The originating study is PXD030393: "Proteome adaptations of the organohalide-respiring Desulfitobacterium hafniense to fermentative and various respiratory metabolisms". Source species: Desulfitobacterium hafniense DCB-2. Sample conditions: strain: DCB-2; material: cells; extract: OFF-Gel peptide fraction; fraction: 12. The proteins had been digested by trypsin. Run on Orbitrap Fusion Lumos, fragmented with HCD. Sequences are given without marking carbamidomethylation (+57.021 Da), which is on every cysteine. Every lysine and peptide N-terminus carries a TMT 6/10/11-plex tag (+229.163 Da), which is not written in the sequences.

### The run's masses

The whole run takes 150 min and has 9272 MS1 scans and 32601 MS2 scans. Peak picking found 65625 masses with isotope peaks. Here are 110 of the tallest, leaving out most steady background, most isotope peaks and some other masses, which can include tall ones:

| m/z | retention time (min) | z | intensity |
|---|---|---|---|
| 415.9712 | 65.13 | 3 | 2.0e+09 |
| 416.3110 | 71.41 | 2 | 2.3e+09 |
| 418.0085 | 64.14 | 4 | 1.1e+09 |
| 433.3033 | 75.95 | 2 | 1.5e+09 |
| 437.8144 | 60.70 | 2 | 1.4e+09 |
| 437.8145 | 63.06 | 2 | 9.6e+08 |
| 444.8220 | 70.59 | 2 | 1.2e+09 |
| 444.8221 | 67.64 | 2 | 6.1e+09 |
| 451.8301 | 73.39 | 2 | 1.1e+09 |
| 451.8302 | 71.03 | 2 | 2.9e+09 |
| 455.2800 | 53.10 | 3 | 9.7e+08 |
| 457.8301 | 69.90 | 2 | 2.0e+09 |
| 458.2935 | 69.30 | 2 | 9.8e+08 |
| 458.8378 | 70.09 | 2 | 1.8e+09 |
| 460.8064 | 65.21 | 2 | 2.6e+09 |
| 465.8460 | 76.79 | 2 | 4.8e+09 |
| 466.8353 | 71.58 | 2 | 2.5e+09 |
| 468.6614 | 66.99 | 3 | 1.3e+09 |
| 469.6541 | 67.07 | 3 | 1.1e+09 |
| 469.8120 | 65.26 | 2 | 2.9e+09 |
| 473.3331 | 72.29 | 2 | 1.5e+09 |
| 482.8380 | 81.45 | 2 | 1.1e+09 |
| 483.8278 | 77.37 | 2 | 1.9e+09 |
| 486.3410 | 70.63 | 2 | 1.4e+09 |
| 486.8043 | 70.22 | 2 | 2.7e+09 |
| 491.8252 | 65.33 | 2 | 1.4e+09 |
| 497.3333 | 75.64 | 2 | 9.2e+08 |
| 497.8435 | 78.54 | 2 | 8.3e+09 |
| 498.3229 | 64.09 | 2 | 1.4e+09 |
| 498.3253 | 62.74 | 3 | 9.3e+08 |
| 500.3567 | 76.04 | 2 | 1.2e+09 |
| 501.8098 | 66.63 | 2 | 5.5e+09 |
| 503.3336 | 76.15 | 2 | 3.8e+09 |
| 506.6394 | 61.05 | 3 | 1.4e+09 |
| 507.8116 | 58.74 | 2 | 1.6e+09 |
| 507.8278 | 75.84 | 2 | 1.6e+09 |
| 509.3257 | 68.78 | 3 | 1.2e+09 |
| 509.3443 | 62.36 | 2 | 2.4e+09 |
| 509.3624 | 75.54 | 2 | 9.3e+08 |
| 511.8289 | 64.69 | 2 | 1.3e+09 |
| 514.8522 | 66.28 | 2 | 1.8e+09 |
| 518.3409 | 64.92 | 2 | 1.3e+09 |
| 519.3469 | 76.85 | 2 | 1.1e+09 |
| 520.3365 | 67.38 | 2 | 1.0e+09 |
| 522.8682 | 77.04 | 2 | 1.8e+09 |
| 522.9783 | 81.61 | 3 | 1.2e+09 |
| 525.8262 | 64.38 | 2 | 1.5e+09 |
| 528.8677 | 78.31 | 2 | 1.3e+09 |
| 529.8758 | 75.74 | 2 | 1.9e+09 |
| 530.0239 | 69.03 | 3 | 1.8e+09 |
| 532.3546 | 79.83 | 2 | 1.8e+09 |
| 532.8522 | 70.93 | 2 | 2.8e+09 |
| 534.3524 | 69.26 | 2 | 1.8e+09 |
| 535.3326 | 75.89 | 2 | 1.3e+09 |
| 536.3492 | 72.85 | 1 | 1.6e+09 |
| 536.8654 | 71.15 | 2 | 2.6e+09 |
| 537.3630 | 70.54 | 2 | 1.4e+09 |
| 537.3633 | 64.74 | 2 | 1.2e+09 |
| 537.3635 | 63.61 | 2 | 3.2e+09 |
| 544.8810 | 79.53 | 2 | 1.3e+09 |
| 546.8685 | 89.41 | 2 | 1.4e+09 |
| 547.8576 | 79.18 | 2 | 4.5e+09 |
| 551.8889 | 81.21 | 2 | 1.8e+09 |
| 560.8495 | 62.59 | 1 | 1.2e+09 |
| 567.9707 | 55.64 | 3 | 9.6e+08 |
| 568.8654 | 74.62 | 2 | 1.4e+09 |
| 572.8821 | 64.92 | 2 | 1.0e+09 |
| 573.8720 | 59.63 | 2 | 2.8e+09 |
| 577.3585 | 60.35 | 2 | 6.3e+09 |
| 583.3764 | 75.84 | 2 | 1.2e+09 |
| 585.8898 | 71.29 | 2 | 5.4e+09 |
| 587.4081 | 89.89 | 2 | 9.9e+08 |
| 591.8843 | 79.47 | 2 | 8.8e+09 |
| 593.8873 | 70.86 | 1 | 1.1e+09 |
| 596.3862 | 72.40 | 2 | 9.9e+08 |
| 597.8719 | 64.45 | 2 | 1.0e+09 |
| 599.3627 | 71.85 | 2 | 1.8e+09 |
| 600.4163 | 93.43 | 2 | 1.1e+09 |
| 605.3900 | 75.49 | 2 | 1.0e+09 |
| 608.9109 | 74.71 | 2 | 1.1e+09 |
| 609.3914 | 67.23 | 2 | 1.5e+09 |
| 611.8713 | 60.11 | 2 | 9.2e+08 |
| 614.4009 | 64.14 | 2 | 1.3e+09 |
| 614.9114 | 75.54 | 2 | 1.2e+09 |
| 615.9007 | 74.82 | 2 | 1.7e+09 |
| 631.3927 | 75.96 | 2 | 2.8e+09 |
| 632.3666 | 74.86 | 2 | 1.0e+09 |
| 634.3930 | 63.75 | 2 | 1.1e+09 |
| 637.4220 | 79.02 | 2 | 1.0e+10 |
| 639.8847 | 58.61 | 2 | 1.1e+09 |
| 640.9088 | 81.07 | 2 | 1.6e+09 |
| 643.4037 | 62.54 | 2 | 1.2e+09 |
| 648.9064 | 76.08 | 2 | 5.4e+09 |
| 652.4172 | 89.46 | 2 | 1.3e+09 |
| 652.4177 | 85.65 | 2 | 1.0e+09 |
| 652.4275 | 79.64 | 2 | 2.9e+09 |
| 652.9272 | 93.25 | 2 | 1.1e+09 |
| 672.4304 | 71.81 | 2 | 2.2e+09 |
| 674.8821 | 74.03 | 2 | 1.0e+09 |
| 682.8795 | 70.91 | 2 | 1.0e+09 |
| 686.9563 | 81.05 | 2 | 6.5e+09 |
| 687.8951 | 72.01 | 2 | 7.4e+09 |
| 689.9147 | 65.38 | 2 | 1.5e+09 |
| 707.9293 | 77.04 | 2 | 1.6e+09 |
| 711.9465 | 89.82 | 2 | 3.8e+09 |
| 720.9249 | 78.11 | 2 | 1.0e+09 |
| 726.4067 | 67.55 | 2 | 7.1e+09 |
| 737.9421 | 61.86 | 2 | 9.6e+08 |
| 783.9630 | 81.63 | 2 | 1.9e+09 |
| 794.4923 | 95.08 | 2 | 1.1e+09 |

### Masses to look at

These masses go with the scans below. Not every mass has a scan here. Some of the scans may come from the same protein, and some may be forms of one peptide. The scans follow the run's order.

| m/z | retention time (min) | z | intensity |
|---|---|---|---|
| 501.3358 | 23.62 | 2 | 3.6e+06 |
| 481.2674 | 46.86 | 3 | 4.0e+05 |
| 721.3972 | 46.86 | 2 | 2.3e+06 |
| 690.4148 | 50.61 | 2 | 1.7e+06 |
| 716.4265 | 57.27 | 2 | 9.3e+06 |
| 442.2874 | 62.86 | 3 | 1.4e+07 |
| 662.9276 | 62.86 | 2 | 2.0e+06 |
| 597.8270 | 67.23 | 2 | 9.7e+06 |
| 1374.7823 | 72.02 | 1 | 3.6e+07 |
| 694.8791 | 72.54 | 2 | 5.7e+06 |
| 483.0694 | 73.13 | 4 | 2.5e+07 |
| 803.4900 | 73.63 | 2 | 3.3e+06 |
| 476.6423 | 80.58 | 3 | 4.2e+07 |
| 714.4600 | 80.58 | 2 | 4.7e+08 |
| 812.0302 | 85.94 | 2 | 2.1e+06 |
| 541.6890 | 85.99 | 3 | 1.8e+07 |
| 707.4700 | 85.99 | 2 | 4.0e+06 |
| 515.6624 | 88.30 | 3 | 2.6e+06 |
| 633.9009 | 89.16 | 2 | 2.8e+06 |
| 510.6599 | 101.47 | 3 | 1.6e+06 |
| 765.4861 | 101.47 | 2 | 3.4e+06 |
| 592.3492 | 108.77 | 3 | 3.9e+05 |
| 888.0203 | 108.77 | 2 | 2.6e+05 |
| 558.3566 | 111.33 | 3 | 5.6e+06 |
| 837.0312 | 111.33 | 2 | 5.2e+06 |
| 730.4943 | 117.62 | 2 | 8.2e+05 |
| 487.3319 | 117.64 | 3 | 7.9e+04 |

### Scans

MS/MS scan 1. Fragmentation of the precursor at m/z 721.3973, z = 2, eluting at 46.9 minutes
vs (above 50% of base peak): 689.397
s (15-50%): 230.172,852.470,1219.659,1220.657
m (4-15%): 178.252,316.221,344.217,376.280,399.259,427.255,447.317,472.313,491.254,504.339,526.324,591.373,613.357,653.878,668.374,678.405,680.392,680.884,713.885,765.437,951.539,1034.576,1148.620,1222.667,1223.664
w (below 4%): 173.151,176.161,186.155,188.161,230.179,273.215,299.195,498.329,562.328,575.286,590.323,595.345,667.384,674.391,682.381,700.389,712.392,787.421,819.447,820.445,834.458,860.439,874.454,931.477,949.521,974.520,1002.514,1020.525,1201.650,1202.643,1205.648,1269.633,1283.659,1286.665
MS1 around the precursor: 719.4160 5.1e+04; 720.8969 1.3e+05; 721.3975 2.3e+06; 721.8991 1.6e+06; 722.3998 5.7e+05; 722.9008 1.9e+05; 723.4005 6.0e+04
Fragment annotation: 689.397 precursor-CH4SO++ | 230.172 intact tag | 852.470 y7 | 344.217 b1 | 316.221 a1 | 427.255 b2-CH4SO | 951.539 y8 | 765.437 y6 | 678.405 y5 | 376.280 y1 | 1034.576 y9-CH4SO | 591.373 y4 | 504.339 y3 | 526.324 b3-CH4SO | 613.357 b4-CH4SO | 491.254 b2 | 447.317 y2 | 1002.514 b9-CH4SO | 931.477 b8-CH4SO | 787.421 b6-CH4SO | 874.454 b7-CH4SO | 700.389 b5-CH4SO | 562.328 a3 | 834.458 y7-H2O | 590.323 b3 | 712.392 precursor-H2O++
Peptide call: NM(ox)VSSSSGAK
Conf.: 99%

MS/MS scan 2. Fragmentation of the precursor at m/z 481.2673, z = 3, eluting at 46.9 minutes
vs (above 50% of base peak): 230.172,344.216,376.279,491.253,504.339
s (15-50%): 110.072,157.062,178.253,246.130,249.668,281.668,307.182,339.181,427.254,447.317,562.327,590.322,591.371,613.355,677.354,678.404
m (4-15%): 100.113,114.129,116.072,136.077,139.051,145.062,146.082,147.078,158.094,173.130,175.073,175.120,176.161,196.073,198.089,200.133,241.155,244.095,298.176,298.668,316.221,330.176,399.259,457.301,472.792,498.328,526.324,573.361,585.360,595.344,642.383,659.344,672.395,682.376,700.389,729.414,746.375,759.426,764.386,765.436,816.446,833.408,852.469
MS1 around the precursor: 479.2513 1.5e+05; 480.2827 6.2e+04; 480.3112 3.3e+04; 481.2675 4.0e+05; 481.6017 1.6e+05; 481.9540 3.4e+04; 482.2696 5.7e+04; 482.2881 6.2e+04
Same neutral mass as scan 1, in a different charge state and at about the same time. Recurring here: scan 1's b3, y1, y2, y3, y4, y5, y6 and y7.
Fragment annotation: 491.253 b2 | 504.339 y3 | 376.279 y1 | 344.216 b1 | 230.172 intact tag | 591.371 y4 | 447.317 y2 | 590.322 b3 | 427.254 b2-CH4SO | 677.354 b4 | 157.062 internal-SS-H2O | 613.355 b4-CH4SO | 562.327 a3 | 678.404 y5 | 526.324 b3-CH4SO | 765.436 y6 | 147.078 internal-SS-CO | 746.375 b5-H2O | 764.386 b5 | 700.389 b5-CH4SO | 145.062 internal-SG | 659.344 b4-H2O | 833.408 b6-H2O | 175.073 internal-SS | 573.361 y4-H2O | 852.469 y7 | 316.221 a1
Peptide call: NM(ox)VSSSSGAK
Conf.: 99%

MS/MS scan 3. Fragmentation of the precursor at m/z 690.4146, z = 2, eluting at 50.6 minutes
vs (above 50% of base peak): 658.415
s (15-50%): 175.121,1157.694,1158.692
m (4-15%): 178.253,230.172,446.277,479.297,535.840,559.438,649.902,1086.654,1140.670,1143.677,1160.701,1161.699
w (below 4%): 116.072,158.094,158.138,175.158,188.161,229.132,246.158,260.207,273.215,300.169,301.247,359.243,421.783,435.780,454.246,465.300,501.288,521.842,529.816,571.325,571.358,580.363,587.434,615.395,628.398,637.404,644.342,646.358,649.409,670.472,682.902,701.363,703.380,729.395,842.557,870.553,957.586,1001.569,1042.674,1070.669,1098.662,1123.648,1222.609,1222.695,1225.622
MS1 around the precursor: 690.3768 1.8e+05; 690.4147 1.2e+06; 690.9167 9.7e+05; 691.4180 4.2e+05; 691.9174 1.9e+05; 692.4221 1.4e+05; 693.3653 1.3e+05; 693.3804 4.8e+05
Fragment annotation: 658.415 precursor-CH4SO++ | 175.121 y1 | 230.172 intact tag | 446.277 y4 | 559.438 a1 | 957.586 b5-CH4SO | 587.434 b1 | 646.358 y6 | 870.553 b4-CH4SO | 1070.669 b6-CH4SO | 729.395 y7-CH4SO | 158.094 y1-NH3 | 229.132 y2-NH3 | 246.158 y2 | 359.243 y3 | 670.472 b2-CH4SO
Peptide call: KM(ox)AESLAR
Conf.: 90%

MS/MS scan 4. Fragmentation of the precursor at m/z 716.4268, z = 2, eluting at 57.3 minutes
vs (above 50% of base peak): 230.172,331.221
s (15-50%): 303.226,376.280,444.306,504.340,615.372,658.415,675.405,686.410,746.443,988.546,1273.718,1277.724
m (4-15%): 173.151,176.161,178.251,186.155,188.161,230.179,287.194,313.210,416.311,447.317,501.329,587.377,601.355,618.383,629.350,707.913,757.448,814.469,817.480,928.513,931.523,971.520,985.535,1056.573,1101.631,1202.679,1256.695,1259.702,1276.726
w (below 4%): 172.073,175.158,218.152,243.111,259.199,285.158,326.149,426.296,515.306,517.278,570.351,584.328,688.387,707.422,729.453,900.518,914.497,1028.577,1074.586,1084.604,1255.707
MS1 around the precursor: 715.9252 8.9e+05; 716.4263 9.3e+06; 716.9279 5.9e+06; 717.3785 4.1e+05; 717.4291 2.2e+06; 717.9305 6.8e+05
Fragment annotation: 230.172 intact tag | 331.221 b1 | 615.372 b4 | 376.280 y1 | 686.410 b5 | 675.405 y5 | 303.226 a1 | 444.306 b2 | 988.546 y9 | 746.443 y6 | 504.340 y3 | 658.415 a5 | 501.329 b3 | 757.448 b6 | 817.480 y7 | 587.377 a4 | 416.311 a2 | 1101.631 y10 | 928.513 b8 | 447.317 y2 | 707.913 precursor-NH3++ | 618.383 y4 | 814.469 b7 | 985.535 b9 | 1056.573 b10 | 931.523 y8 | 971.520 y9-NH3 | 601.355 y4-NH3 | 426.296 b2-H2O | 900.518 a8 | 243.111 internal-GNA | 707.422 precursor-H2O++ | 729.453 a6 | 1084.604 y10-NH3 | 285.158 internal-IGN | 1028.577 a10 | 914.497 y8-NH3 | 172.073 internal-GN
Peptide call: TIGNAAGNGAK
Conf.: 99%

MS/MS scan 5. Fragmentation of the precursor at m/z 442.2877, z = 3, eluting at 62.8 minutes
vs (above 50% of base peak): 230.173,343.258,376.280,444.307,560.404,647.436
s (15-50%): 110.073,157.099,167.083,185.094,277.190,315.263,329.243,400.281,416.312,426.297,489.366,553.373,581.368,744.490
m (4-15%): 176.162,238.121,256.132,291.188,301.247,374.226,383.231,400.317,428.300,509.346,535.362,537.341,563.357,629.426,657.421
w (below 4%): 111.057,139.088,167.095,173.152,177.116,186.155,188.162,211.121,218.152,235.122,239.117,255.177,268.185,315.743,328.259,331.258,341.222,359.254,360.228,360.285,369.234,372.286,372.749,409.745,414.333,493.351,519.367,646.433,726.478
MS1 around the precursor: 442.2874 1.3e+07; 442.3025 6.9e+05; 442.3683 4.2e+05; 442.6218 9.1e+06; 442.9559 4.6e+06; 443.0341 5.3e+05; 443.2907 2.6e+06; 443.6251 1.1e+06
Fragment annotation: 444.307 b2 | 647.436 y4 | 376.280 y1 | 230.173 intact tag | 343.258 b1 | 560.404 y3 | 489.366 y2 | 581.368 b3 | 553.373 a3 | 110.073 immonium H | 426.297 b2-H2O | 315.263 a1 | 157.099 internal-PS-CO | 416.312 a2 | 185.094 internal-PS | 744.490 y5 | 167.083 internal-PS-H2O | 238.121 internal-PSA-H2O | 374.226 b5-H2O++ | 256.132 internal-PSA | 563.357 b3-H2O | 291.188 b3++ | 629.426 y4-H2O | 383.231 b5++ | 211.121 internal-TH-CO | 372.749 y5++ | 409.745 b6-H2O++ | 235.122 internal-HP | 239.117 internal-TH | 726.478 y5-H2O | 359.254 y1-NH3
Peptide call: LTHPSALK
Conf.: 99%

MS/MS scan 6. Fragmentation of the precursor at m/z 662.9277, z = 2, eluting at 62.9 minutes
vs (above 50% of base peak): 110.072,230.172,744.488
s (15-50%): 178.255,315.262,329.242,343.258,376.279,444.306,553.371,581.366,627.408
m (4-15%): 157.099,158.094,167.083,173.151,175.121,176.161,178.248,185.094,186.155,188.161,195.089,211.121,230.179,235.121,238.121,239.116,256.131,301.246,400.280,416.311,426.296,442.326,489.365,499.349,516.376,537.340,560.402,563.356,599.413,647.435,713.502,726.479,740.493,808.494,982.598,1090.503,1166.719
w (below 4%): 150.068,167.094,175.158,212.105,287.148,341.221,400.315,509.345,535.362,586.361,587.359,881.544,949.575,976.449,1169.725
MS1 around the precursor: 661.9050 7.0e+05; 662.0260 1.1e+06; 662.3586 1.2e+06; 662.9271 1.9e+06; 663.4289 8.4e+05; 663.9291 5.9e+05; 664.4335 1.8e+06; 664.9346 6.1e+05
Same neutral mass as scan 5, at another charge and at about the same time. Recurring here: scan 5's b1, b2, b3, y1, y2, y3, y4 and y5.
Fragment annotation: 230.172 intact tag | 110.072 immonium H | 744.488 y5 | 343.258 b1 | 376.279 y1 | 444.306 b2 | 315.262 a1 | 581.366 b3 | 553.371 a3 | 647.435 y4 | 489.365 y2 | 426.296 b2-H2O | 560.402 y3 | 235.121 internal-HP | 256.131 internal-PSA | 416.311 a2 | 239.116 internal-TH | 563.356 b3-H2O | 982.598 y7 | 157.099 internal-PS-CO | 726.479 y5-H2O | 167.083 internal-PS-H2O | 238.121 internal-PSA-H2O | 185.094 internal-PS | 211.121 internal-TH-CO | 881.544 y6 | 949.575 b7
Peptide call: LTHPSALK
Conf.: 99%

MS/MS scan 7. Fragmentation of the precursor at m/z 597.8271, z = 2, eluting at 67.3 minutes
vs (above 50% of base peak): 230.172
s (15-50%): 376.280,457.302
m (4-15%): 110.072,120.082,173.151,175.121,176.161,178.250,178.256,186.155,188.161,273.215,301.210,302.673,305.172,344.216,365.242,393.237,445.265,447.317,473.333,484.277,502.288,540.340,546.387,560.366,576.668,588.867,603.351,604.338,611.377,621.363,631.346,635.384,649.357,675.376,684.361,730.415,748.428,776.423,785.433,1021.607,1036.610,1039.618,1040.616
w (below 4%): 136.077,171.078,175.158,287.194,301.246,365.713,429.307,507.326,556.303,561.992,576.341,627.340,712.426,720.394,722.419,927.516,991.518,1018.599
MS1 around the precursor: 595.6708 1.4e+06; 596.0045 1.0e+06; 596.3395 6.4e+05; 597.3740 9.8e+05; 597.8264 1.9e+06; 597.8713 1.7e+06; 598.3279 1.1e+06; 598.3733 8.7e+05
Fragment annotation: none made
Peptide call: no confident match

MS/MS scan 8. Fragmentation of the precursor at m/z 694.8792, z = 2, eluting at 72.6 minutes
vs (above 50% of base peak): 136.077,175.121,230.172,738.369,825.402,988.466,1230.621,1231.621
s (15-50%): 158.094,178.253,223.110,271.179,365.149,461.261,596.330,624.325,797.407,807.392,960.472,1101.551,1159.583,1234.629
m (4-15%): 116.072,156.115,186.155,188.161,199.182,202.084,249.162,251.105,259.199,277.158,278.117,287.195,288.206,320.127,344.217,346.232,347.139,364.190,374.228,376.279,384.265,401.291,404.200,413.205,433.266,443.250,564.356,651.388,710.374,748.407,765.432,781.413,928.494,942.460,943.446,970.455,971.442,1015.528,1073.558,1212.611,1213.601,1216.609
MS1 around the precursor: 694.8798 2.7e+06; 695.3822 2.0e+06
Fragment annotation: 136.077 immonium Y | 175.121 y1 | 825.402 b6 | 738.369 b5 | 988.466 b7 | 230.172 intact tag | 624.325 b4 | 960.472 a7 | 807.392 b6-H2O | 797.407 a6 | 461.261 b3 | 1101.551 b8 | 271.179 y2-NH3 | 596.330 a4 | 158.094 y1-NH3 | 223.110 internal-SY-CO | 365.149 internal-SYN | 288.206 y2 | 710.374 a5 | 374.228 b2 | 1015.528 y8 | 433.266 a3 | 346.232 a2 | 287.195 b1 | 347.139 internal-SYN-H2O | 970.455 b7-H2O | 564.356 y4 | 651.388 y5 | 748.407 y6-NH3 | 251.105 internal-SY | 1073.558 a8 | 278.117 internal-YN | 765.432 y6 | 928.494 y7 | 259.199 a1 | 384.265 y3-NH3 | 443.250 b3-H2O | 249.162 internal-YL-CO | 202.084 internal-NS | 277.158 internal-YL | 971.442 b7-NH3 | 401.291 y3 | 364.190 internal-SYL
Peptide call: GSSYNSYLIR
Conf.: 99%

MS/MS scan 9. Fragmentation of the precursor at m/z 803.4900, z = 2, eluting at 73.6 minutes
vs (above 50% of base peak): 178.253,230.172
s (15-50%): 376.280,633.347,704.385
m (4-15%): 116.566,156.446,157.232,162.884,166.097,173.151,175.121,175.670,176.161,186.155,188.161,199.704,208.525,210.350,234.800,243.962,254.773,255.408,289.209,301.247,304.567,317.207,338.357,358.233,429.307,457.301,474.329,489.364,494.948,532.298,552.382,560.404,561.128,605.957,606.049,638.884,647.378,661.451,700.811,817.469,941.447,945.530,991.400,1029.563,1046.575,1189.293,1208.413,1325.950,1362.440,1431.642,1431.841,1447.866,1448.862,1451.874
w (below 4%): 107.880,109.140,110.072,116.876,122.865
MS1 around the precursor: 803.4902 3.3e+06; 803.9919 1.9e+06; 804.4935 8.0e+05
Fragment annotation: 230.172 intact tag | 376.280 y1 | 704.385 b5 | 633.347 b4 | 817.469 b6 | 489.364 y2 | 945.530 b7 | 532.298 b3 | 317.207 b1 | 1046.575 b8 | 289.209 a1 | 661.451 y4 | 560.404 y3
Peptide call: STNTALQTAIK
Conf.: 99%

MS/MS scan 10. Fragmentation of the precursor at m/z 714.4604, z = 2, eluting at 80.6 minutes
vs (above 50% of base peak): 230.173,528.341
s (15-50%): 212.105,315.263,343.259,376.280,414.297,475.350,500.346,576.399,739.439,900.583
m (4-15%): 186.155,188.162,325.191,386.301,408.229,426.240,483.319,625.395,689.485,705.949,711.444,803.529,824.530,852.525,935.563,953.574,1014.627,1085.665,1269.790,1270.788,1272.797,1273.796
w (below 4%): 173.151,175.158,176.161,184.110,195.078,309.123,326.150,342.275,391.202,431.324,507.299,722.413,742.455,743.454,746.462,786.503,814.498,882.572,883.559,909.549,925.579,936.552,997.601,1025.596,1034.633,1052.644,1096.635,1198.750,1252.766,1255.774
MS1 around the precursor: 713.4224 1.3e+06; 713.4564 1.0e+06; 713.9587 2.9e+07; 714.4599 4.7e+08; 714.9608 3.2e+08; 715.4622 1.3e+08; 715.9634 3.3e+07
Fragment annotation: 230.173 intact tag | 528.341 b3 | 343.259 b1 | 900.583 y6 | 414.297 b2 | 376.280 y1 | 315.263 a1 | 576.399 y3 | 475.350 y2 | 739.439 b5 | 212.105 internal-NP | 500.346 a3 | 689.485 y4 | 852.525 b6 | 386.301 a2 | 1085.665 y8 | 953.574 b7 | 705.949 precursor-NH3++ | 325.191 internal-PNL | 1014.627 y7 | 824.530 a6 | 803.529 y5 | 625.395 b4 | 711.444 a5 | 426.240 internal-PNLT | 935.563 b7-H2O | 1052.644 b8 | 882.572 y6-H2O | 786.503 y5-NH3 | 184.110 internal-NP-CO | 883.559 y6-NH3 | 997.601 y7-NH3 | 925.579 a7 | 1034.633 b8-H2O | 722.413 b5-NH3 | 326.150 internal-NPN | 936.552 b7-NH3
Peptide call: LANPNLTVK
Conf.: 99%

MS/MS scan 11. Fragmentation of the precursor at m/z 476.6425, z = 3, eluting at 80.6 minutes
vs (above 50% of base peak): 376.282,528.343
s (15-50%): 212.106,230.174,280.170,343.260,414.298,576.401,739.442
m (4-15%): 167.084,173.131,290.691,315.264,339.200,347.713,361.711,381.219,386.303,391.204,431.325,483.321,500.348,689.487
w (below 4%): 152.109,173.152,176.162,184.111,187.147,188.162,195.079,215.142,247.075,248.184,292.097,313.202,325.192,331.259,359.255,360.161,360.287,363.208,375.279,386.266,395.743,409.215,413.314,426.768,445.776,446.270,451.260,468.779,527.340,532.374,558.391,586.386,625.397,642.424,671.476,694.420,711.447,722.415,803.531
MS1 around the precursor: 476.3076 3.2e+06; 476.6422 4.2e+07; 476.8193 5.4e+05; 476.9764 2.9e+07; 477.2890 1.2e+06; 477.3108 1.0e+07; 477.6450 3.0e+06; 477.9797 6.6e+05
Same neutral mass as scan 10, at another charge and at about the same time. Shared peaks include that scan's b2, b3, b4, b5, y1, y3, y4 and y5.
Fragment annotation: 528.343 b3 | 376.282 y1 | 414.298 b2 | 576.401 y3 | 230.174 intact tag | 212.106 internal-NP | 343.260 b1 | 739.442 b5 | 500.348 a3 | 315.264 a1 | 689.487 y4 | 386.303 a2 | 711.447 a5 | 184.111 internal-NP-CO | 625.397 b4 | 722.415 b5-NH3 | 558.391 y3-H2O | 671.476 y4-H2O | 359.255 y1-NH3 | 325.192 internal-PNL | 187.147 internal-LT-CO | 215.142 internal-LT | 803.531 y5
Peptide call: LANPNLTVK
Conf.: 99%

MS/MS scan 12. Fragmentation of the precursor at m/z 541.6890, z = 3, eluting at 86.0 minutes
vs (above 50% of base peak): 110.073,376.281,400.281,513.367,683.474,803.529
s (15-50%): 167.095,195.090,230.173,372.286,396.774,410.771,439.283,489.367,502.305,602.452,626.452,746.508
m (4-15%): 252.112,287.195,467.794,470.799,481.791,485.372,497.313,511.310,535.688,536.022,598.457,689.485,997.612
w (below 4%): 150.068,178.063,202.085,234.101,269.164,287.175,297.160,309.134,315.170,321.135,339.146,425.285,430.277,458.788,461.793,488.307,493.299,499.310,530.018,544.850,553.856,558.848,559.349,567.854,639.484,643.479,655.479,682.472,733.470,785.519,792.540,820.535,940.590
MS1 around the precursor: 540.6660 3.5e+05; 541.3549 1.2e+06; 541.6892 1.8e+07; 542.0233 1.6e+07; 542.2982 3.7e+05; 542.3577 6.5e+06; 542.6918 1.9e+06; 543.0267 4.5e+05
Fragment annotation: 683.474 b5 | 110.073 immonium H | 513.367 b3 | 803.529 y6 | 400.281 b2 | 376.281 y1 | 489.367 y2 | 626.452 b4 | 746.508 y5 | 230.173 intact tag | 502.305 b9-H2O++ | 439.283 b7++ | 167.095 internal-GH-CO | 372.286 a2 | 195.090 internal-GH | 410.771 b6++ | 602.452 y3 | 467.794 b8++ | 689.485 y4 | 485.372 a3 | 511.310 b9++ | 470.799 y7++ | 287.195 b1 | 598.457 a4 | 252.112 internal-GHG | 535.688 precursor-H2O+++ | 997.612 y8 | 785.519 y6-H2O | 559.349 b10-H2O++ 13C | 558.848 b10-H2O++ | 461.793 y7-H2O++ | 202.085 internal-GGS | 940.590 y7 | 430.277 b7-H2O++ | 655.479 a5 | 499.310 y8++ | 458.788 b8-H2O++ | 792.540 a6 | 339.146 internal-HGGS | 820.535 b6 | 315.170 internal-GGSL | 567.854 b10++ | 309.134 internal-GHGG
Peptide call: GIIIGHGGSLLK
Conf.: 99%

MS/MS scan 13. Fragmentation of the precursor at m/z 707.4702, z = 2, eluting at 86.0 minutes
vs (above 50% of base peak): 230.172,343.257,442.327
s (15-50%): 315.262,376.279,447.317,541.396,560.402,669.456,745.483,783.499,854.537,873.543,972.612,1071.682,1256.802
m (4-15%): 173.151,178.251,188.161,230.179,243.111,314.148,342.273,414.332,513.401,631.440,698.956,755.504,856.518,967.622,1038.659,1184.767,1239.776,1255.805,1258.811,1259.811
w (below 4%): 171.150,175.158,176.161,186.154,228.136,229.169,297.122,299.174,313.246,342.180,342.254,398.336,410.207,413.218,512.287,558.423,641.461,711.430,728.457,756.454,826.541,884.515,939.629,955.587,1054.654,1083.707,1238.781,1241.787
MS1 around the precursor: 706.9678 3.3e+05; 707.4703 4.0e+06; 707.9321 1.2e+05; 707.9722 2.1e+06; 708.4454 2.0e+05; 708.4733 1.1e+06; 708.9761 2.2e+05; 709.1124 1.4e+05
Fragment annotation: 230.172 intact tag | 442.327 b2 | 343.257 b1 | 315.262 a1 | 376.279 y1 | 447.317 y2 | 541.396 b3 | 854.537 b6 | 745.483 y5 | 972.612 y7 | 783.499 b5 | 1071.682 y8 | 873.543 y6 | 560.402 y3 | 669.456 b4 | 631.440 y4 | 967.622 b7 | 1038.659 b8 | 856.518 y6-NH3 | 414.332 a2 | 698.956 precursor-NH3++ | 513.401 a3 | 314.148 internal-QNA | 243.111 internal-QN | 755.504 a5 | 826.541 a6 | 641.461 a4 | 728.457 y5-NH3 | 413.218 internal-VQNA | 228.136 internal-VQ | 939.629 a7 | 1054.654 y8-NH3 | 299.174 internal-NAL | 955.587 y7-NH3 | 342.180 internal-VQN
Peptide call: IVVQNALAK
Conf.: 99%

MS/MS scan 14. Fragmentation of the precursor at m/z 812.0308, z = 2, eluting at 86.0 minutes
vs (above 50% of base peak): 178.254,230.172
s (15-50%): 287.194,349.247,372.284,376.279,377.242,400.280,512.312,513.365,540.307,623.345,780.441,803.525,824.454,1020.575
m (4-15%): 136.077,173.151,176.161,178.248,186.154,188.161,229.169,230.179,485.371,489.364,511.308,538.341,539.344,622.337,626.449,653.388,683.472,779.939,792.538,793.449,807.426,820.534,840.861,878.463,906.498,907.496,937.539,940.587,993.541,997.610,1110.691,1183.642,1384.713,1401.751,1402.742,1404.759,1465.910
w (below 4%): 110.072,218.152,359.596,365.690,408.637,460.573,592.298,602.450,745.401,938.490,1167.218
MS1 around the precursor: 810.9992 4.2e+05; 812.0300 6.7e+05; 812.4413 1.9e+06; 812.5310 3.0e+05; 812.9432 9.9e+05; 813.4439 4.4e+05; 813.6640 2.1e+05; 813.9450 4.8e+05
The same neutral mass as scan 12, at another charge and at about the same time. The peaks in common include scan 12's b6, b9++, y1, y2, y3, y6, y7 and y8.
Fragment annotation: 230.172 intact tag | 376.279 y1 | 513.365 b3 | 400.280 b2 | 372.284 a2 | 803.525 y6 | 287.194 b1 | 683.472 b5 | 997.610 y8 | 489.364 y2 | 626.449 b4 | 1110.691 y9 | 820.534 b6 | 940.587 y7 | 792.538 a6 | 485.371 a3 | 511.308 b9++ | 110.072 immonium H | 602.450 y3
Peptide call: GIIIGHGGSLLK
Conf.: 99%

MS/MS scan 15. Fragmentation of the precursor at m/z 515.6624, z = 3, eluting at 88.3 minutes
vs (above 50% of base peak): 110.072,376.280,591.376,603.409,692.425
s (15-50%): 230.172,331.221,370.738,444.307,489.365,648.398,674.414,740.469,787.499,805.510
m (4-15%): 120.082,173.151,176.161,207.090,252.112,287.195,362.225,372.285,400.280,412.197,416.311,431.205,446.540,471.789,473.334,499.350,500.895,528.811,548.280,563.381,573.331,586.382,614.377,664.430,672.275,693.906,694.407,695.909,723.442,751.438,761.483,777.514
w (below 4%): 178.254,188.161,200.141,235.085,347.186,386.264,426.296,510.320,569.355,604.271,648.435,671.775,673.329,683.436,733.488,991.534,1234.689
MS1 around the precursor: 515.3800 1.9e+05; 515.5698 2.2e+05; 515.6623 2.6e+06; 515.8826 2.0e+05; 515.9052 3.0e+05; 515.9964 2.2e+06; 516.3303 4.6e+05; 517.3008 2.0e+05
Fragment annotation: 692.425 b4 | 110.072 immonium H | 603.409 y3 | 591.376 b3 | 376.280 y1 | 230.172 intact tag | 489.365 y2 | 444.307 b2 | 805.510 b5 | 674.414 b4-H2O | 740.469 y4 | 370.738 y4++ | 331.221 b1 | 787.499 b5-H2O | 664.430 a4 | 252.112 internal-HN | 120.082 immonium F | 586.382 y3-NH3 | 777.514 a5 | 563.381 a3 | 362.225 y4-NH3++ | 416.311 a2 | 471.789 b6++ | 528.811 b7++ | 723.442 y4-NH3 | 426.296 b2-H2O
Peptide call: TLFTIHNLK
Conf.: 99%

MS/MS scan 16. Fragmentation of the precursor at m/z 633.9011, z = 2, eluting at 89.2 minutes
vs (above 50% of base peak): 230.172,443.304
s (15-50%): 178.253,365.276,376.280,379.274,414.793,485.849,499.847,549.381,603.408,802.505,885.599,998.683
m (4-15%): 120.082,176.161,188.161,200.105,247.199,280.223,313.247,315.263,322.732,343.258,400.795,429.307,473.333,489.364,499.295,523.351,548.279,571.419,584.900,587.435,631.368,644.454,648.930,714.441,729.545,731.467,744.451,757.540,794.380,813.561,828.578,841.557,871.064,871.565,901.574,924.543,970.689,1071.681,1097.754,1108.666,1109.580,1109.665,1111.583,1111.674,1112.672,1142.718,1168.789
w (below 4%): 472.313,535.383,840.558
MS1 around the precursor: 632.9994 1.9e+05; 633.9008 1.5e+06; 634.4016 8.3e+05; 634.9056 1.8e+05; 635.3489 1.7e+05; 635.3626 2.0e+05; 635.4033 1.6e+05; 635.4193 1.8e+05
Fragment annotation: 230.172 intact tag | 376.280 y1 | 924.543 y6 | 343.258 b1 | 315.263 a1 | 523.351 y2 | 631.368 b4 | 744.451 b5 | 120.082 immonium F
Peptide call: LSNSLFK
Conf.: 90%
Probable co-eluting peptide: KGLAGLVAQNKL (3+), giving 489.364 y2 | 603.408 y3 | 644.454 b2 | 731.467 y4 | 757.540 b3 | 802.505 y5 | 828.578 b4 | 885.599 b5 | 901.574 y6 | 998.683 b6 | 1071.681 y8 | 1097.754 b7 | 1142.718 y9 | 1168.789 b8

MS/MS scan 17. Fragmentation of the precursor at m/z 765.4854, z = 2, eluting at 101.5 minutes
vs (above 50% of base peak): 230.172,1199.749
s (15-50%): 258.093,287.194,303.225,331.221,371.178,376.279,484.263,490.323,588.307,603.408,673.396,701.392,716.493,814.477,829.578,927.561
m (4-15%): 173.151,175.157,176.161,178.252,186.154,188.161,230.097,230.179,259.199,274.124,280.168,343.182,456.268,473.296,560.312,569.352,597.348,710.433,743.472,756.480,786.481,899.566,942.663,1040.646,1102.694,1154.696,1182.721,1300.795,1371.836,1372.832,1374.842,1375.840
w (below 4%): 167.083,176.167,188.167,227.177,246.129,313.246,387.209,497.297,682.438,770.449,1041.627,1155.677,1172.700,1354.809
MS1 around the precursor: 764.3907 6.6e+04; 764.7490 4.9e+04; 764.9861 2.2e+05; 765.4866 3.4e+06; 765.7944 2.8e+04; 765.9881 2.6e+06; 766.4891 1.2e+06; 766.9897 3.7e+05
Fragment annotation: 230.172 intact tag | 1199.749 y8 | 331.221 b1 | 603.408 y3 | 303.225 a1 | 371.178 internal-PCI | 490.323 y2 | 716.493 y4 | 814.477 b5 | 258.093 internal-PC | 829.578 y5 | 927.561 b6 | 484.263 internal-PCIL | 701.392 b4 | 376.279 y1 | 588.307 b3 | 673.396 a4 | 1040.646 b7 | 597.348 internal-PCILL | 942.663 y6 | 560.312 a3 | 230.097 internal-PC-CO | 1102.694 y7 | 473.296 y2-NH3 | 1182.721 y8-NH3 | 786.481 a5 | 1154.696 b8 | 274.124 internal-CI | 756.480 precursor-H2O++ | 899.566 a6 | 710.433 internal-PCILLL | 246.129 internal-CI-CO | 387.209 internal-CIL | 227.177 internal-IL
Peptide call: TPCILLLNK
Conf.: 99%

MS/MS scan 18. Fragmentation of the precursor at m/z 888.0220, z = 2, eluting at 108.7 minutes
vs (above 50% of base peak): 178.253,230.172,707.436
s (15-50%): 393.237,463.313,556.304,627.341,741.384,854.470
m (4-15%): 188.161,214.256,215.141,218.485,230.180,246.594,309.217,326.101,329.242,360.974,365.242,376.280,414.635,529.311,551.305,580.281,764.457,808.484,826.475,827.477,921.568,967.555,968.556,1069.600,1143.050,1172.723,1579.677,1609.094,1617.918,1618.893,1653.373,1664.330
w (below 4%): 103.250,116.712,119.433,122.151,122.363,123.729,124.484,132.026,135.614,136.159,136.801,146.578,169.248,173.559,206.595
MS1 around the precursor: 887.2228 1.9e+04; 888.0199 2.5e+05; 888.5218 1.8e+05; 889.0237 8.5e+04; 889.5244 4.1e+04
Fragment annotation: 230.172 intact tag | 707.436 y4 | 741.384 b4 | 393.237 b1 | 556.304 b2 | 854.470 b5 | 463.313 y2 | 627.341 b3 | 365.242 a1 | 968.556 b6 13C | 967.555 b6 | 376.280 y1 | 808.484 y5 | 921.568 y6 | 826.475 a5 | 215.141 internal-LT
Peptide call: YYANILTPFSK
Conf.: 99%

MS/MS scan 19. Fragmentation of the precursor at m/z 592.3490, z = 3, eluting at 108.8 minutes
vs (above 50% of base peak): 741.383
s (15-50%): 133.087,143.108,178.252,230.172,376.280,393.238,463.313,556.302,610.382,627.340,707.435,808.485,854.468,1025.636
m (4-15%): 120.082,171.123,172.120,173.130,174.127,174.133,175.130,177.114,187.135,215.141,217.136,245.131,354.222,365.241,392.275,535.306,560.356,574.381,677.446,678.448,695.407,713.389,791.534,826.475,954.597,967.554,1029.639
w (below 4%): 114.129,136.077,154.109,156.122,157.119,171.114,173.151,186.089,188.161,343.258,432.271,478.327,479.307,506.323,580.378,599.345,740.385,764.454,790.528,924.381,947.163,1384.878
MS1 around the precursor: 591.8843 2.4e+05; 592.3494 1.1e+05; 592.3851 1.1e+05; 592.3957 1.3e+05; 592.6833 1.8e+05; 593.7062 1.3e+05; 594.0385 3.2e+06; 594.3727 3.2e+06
The same neutral mass as scan 18, in a different charge state and at about the same time. Shared peaks include scan 18's b3, b4, b5, b6, y1, y2, y4 and y5.
Fragment annotation: 741.383 b4 | 230.172 intact tag | 707.435 y4 | 463.313 y2 | 610.382 y3 | 854.468 b5 | 627.340 b3 | 393.238 b1 | 376.280 y1 | 556.302 b2 | 808.485 y5 | 217.136 internal-PF-CO | 826.475 a5 | 713.389 a4 | 215.141 internal-LT | 967.554 b6 | 120.082 immonium F | 245.131 internal-PF | 365.241 a1 | 354.222 y4++ | 599.345 a3 | 136.077 immonium Y | 186.089 internal-AN
Peptide call: YYANILTPFSK
Conf.: 99%

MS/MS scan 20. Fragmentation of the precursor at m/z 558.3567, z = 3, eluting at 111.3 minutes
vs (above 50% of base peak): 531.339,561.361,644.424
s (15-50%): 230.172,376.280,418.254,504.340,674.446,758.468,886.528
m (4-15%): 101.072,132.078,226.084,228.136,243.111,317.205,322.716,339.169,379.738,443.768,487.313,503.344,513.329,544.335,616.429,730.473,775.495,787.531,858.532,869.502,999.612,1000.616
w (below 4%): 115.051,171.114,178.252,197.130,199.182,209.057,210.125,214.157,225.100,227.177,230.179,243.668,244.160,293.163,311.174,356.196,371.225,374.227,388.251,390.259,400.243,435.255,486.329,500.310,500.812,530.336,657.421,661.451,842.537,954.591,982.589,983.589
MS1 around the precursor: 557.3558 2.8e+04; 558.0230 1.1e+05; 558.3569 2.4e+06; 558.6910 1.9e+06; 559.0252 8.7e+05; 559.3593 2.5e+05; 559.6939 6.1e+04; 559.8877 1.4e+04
Fragment annotation: 561.361 y3 | 531.339 b3 | 644.424 b4 | 674.446 y4 | 886.528 b6 | 758.468 b5 | 376.280 y1 | 418.254 b2 | 230.172 intact tag | 504.340 y2 | 243.111 internal-NQ | 503.344 a3 | 487.313 y2-NH3 | 228.136 internal-LN | 858.532 a6 | 787.531 y5 | 101.072 immonium Q | 544.335 y3-NH3 | 869.502 b6-NH3 | 1000.616 b7 13C | 317.205 b1 | 999.612 b7 | 616.429 a4 | 730.473 a5 | 513.329 b3-H2O | 356.196 internal-LNQ | 400.243 b2-H2O | 390.259 a2 | 199.182 internal-LL-CO | 244.160 y2-NH3++ | 657.421 y4-NH3 | 171.114 internal-LG | 227.177 internal-LL | 486.329 y2-H2O | 982.589 b7-NH3
Peptide call: STLLNQLLGQK
Conf.: 99%

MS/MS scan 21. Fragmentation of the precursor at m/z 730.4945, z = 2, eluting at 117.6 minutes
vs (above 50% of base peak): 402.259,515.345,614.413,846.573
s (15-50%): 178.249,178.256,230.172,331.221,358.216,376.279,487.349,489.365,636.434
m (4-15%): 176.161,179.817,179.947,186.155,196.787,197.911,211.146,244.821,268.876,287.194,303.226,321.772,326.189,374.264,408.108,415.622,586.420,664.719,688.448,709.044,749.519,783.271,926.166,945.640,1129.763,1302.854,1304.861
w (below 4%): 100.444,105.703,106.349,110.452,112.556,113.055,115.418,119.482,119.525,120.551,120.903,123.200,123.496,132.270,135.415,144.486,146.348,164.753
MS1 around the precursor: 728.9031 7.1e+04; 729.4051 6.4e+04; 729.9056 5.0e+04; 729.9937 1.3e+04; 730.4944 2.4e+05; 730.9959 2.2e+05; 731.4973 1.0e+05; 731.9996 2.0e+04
Fragment annotation: 846.573 y5 | 515.345 b3 | 614.413 b4 | 402.259 b2 | 230.172 intact tag | 376.279 y1 | 489.365 y2 | 636.434 y3 | 331.221 b1 | 487.349 a3 | 358.216 internal-PLF | 374.264 a2 | 586.420 a4 | 303.226 a1 | 749.519 y4 | 211.146 internal-PL | 945.640 y6 | 1129.763 y8
Peptide call: TALVPLFLK
Conf.: 99%

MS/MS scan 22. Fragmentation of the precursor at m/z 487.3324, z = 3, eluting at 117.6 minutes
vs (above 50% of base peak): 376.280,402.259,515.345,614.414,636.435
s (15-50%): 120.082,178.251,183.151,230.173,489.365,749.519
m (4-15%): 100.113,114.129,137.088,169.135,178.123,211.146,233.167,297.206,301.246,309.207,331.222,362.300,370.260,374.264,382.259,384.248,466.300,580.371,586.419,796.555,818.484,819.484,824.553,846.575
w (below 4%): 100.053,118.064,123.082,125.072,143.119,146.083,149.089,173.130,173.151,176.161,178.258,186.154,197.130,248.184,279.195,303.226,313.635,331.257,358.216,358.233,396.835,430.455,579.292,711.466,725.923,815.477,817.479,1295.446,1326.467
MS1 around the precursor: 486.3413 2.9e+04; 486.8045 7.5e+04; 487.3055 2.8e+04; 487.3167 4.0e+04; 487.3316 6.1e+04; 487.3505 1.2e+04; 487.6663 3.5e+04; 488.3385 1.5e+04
The same neutral mass as scan 21, at another charge and at about the same time. Shared peaks include that scan's b2, b3, b4, y1, y2, y3, y4 and y5.
Fragment annotation: 515.345 b3 | 614.414 b4 | 376.280 y1 | 402.259 b2 | 636.435 y3 | 489.365 y2 | 120.082 immonium F | 230.173 intact tag | 183.151 internal-PL-CO | 749.519 y4 | 211.146 internal-PL | 331.222 b1 | 586.419 a4 | 374.264 a2 | 846.575 y5 | 824.553 b6 | 384.248 b2-H2O | 169.135 internal-VP-CO | 796.555 a6 | 711.466 b5 | 303.226 a1 | 197.130 internal-VP | 358.216 internal-PLF
Peptide call: TALVPLFLK
Conf.: 99%

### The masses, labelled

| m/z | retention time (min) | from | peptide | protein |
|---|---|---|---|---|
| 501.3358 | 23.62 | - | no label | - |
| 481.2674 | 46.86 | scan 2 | NM(ox)VSSSSGAK | PAS modulated sigma54 specific transcriptional regulator, Fis family (B8FQL8) |
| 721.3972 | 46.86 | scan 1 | NM(ox)VSSSSGAK | PAS modulated sigma54 specific transcriptional regulator, Fis family (B8FQL8) |
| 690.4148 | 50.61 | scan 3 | KM(ox)AESLAR | Beta-lactamase domain protein (B8G130) |
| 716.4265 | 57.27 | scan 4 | TIGNAAGNGAK | Ferredoxin (B8FSA7) |
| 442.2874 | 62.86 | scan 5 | LTHPSALK | Ferredoxin (B8FSA7) |
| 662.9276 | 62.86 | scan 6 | LTHPSALK | Ferredoxin (B8FSA7) |
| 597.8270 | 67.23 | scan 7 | no label | - |
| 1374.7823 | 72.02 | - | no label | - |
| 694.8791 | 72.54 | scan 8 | GSSYNSYLIR | Beta-lactamase domain protein (B8G130) |
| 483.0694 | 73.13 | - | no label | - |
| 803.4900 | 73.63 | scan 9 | STNTALQTAIK | PAS modulated sigma54 specific transcriptional regulator, Fis family (B8FQL8) |
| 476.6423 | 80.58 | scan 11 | LANPNLTVK | Beta-lactamase domain protein (B8G130) |
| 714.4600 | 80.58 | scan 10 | LANPNLTVK | Beta-lactamase domain protein (B8G130) |
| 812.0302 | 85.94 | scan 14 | GIIIGHGGSLLK | era |
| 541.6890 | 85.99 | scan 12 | GIIIGHGGSLLK | era |
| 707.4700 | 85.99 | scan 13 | IVVQNALAK | PAS modulated sigma54 specific transcriptional regulator, Fis family (B8FQL8) |
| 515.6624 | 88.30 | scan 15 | TLFTIHNLK | glgA |
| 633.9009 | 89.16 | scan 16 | LSNSLFK | PAS modulated sigma54 specific transcriptional regulator, Fis family (B8FQL8) |
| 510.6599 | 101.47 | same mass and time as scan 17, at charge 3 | TPCILLLNK | era |
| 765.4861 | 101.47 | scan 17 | TPCILLLNK | era |
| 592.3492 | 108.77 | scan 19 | YYANILTPFSK | Beta-lactamase domain protein (B8G130) |
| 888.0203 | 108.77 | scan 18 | YYANILTPFSK | Beta-lactamase domain protein (B8G130) |
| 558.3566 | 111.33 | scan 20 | STLLNQLLGQK | era |
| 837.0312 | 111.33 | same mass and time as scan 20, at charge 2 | STLLNQLLGQK | era |
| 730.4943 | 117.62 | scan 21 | TALVPLFLK | glgA |
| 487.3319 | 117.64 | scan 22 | TALVPLFLK | glgA |

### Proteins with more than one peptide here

- Scans 1, 2, 9, 13 and 16: 4 peptides of PAS modulated sigma54 specific transcriptional regulator, Fis family (Dhaf_1867, B8FQL8). These scans cover residues 239-256, 359-368 and 659-667 of its 697 residues.
- Scans 3, 8, 10, 11, 18 and 19: 4 peptides of Beta-lactamase domain protein (Dhaf_1187, B8G130). These scans cover residues 32-41, 192-202, 265-272 and 276-284 of its 396 residues.
- Scans 4, 5 and 6: 2 peptides of Ferredoxin (Dhaf_3879, B8FSA7). These scans cover residues 459-466 and 563-573 of its 616 residues.
- Scans 12, 14, 17 and 20: 3 peptides of GTPase Era (era, B8FUL0). These scans cover residues 26-36, 121-129 and 246-257 of its 303 residues.
- Scans 15, 21 and 22: 2 peptides of Glycogen synthase (glgA, B8G1G3). These scans cover residues 137-145 and 159-167 of its 467 residues.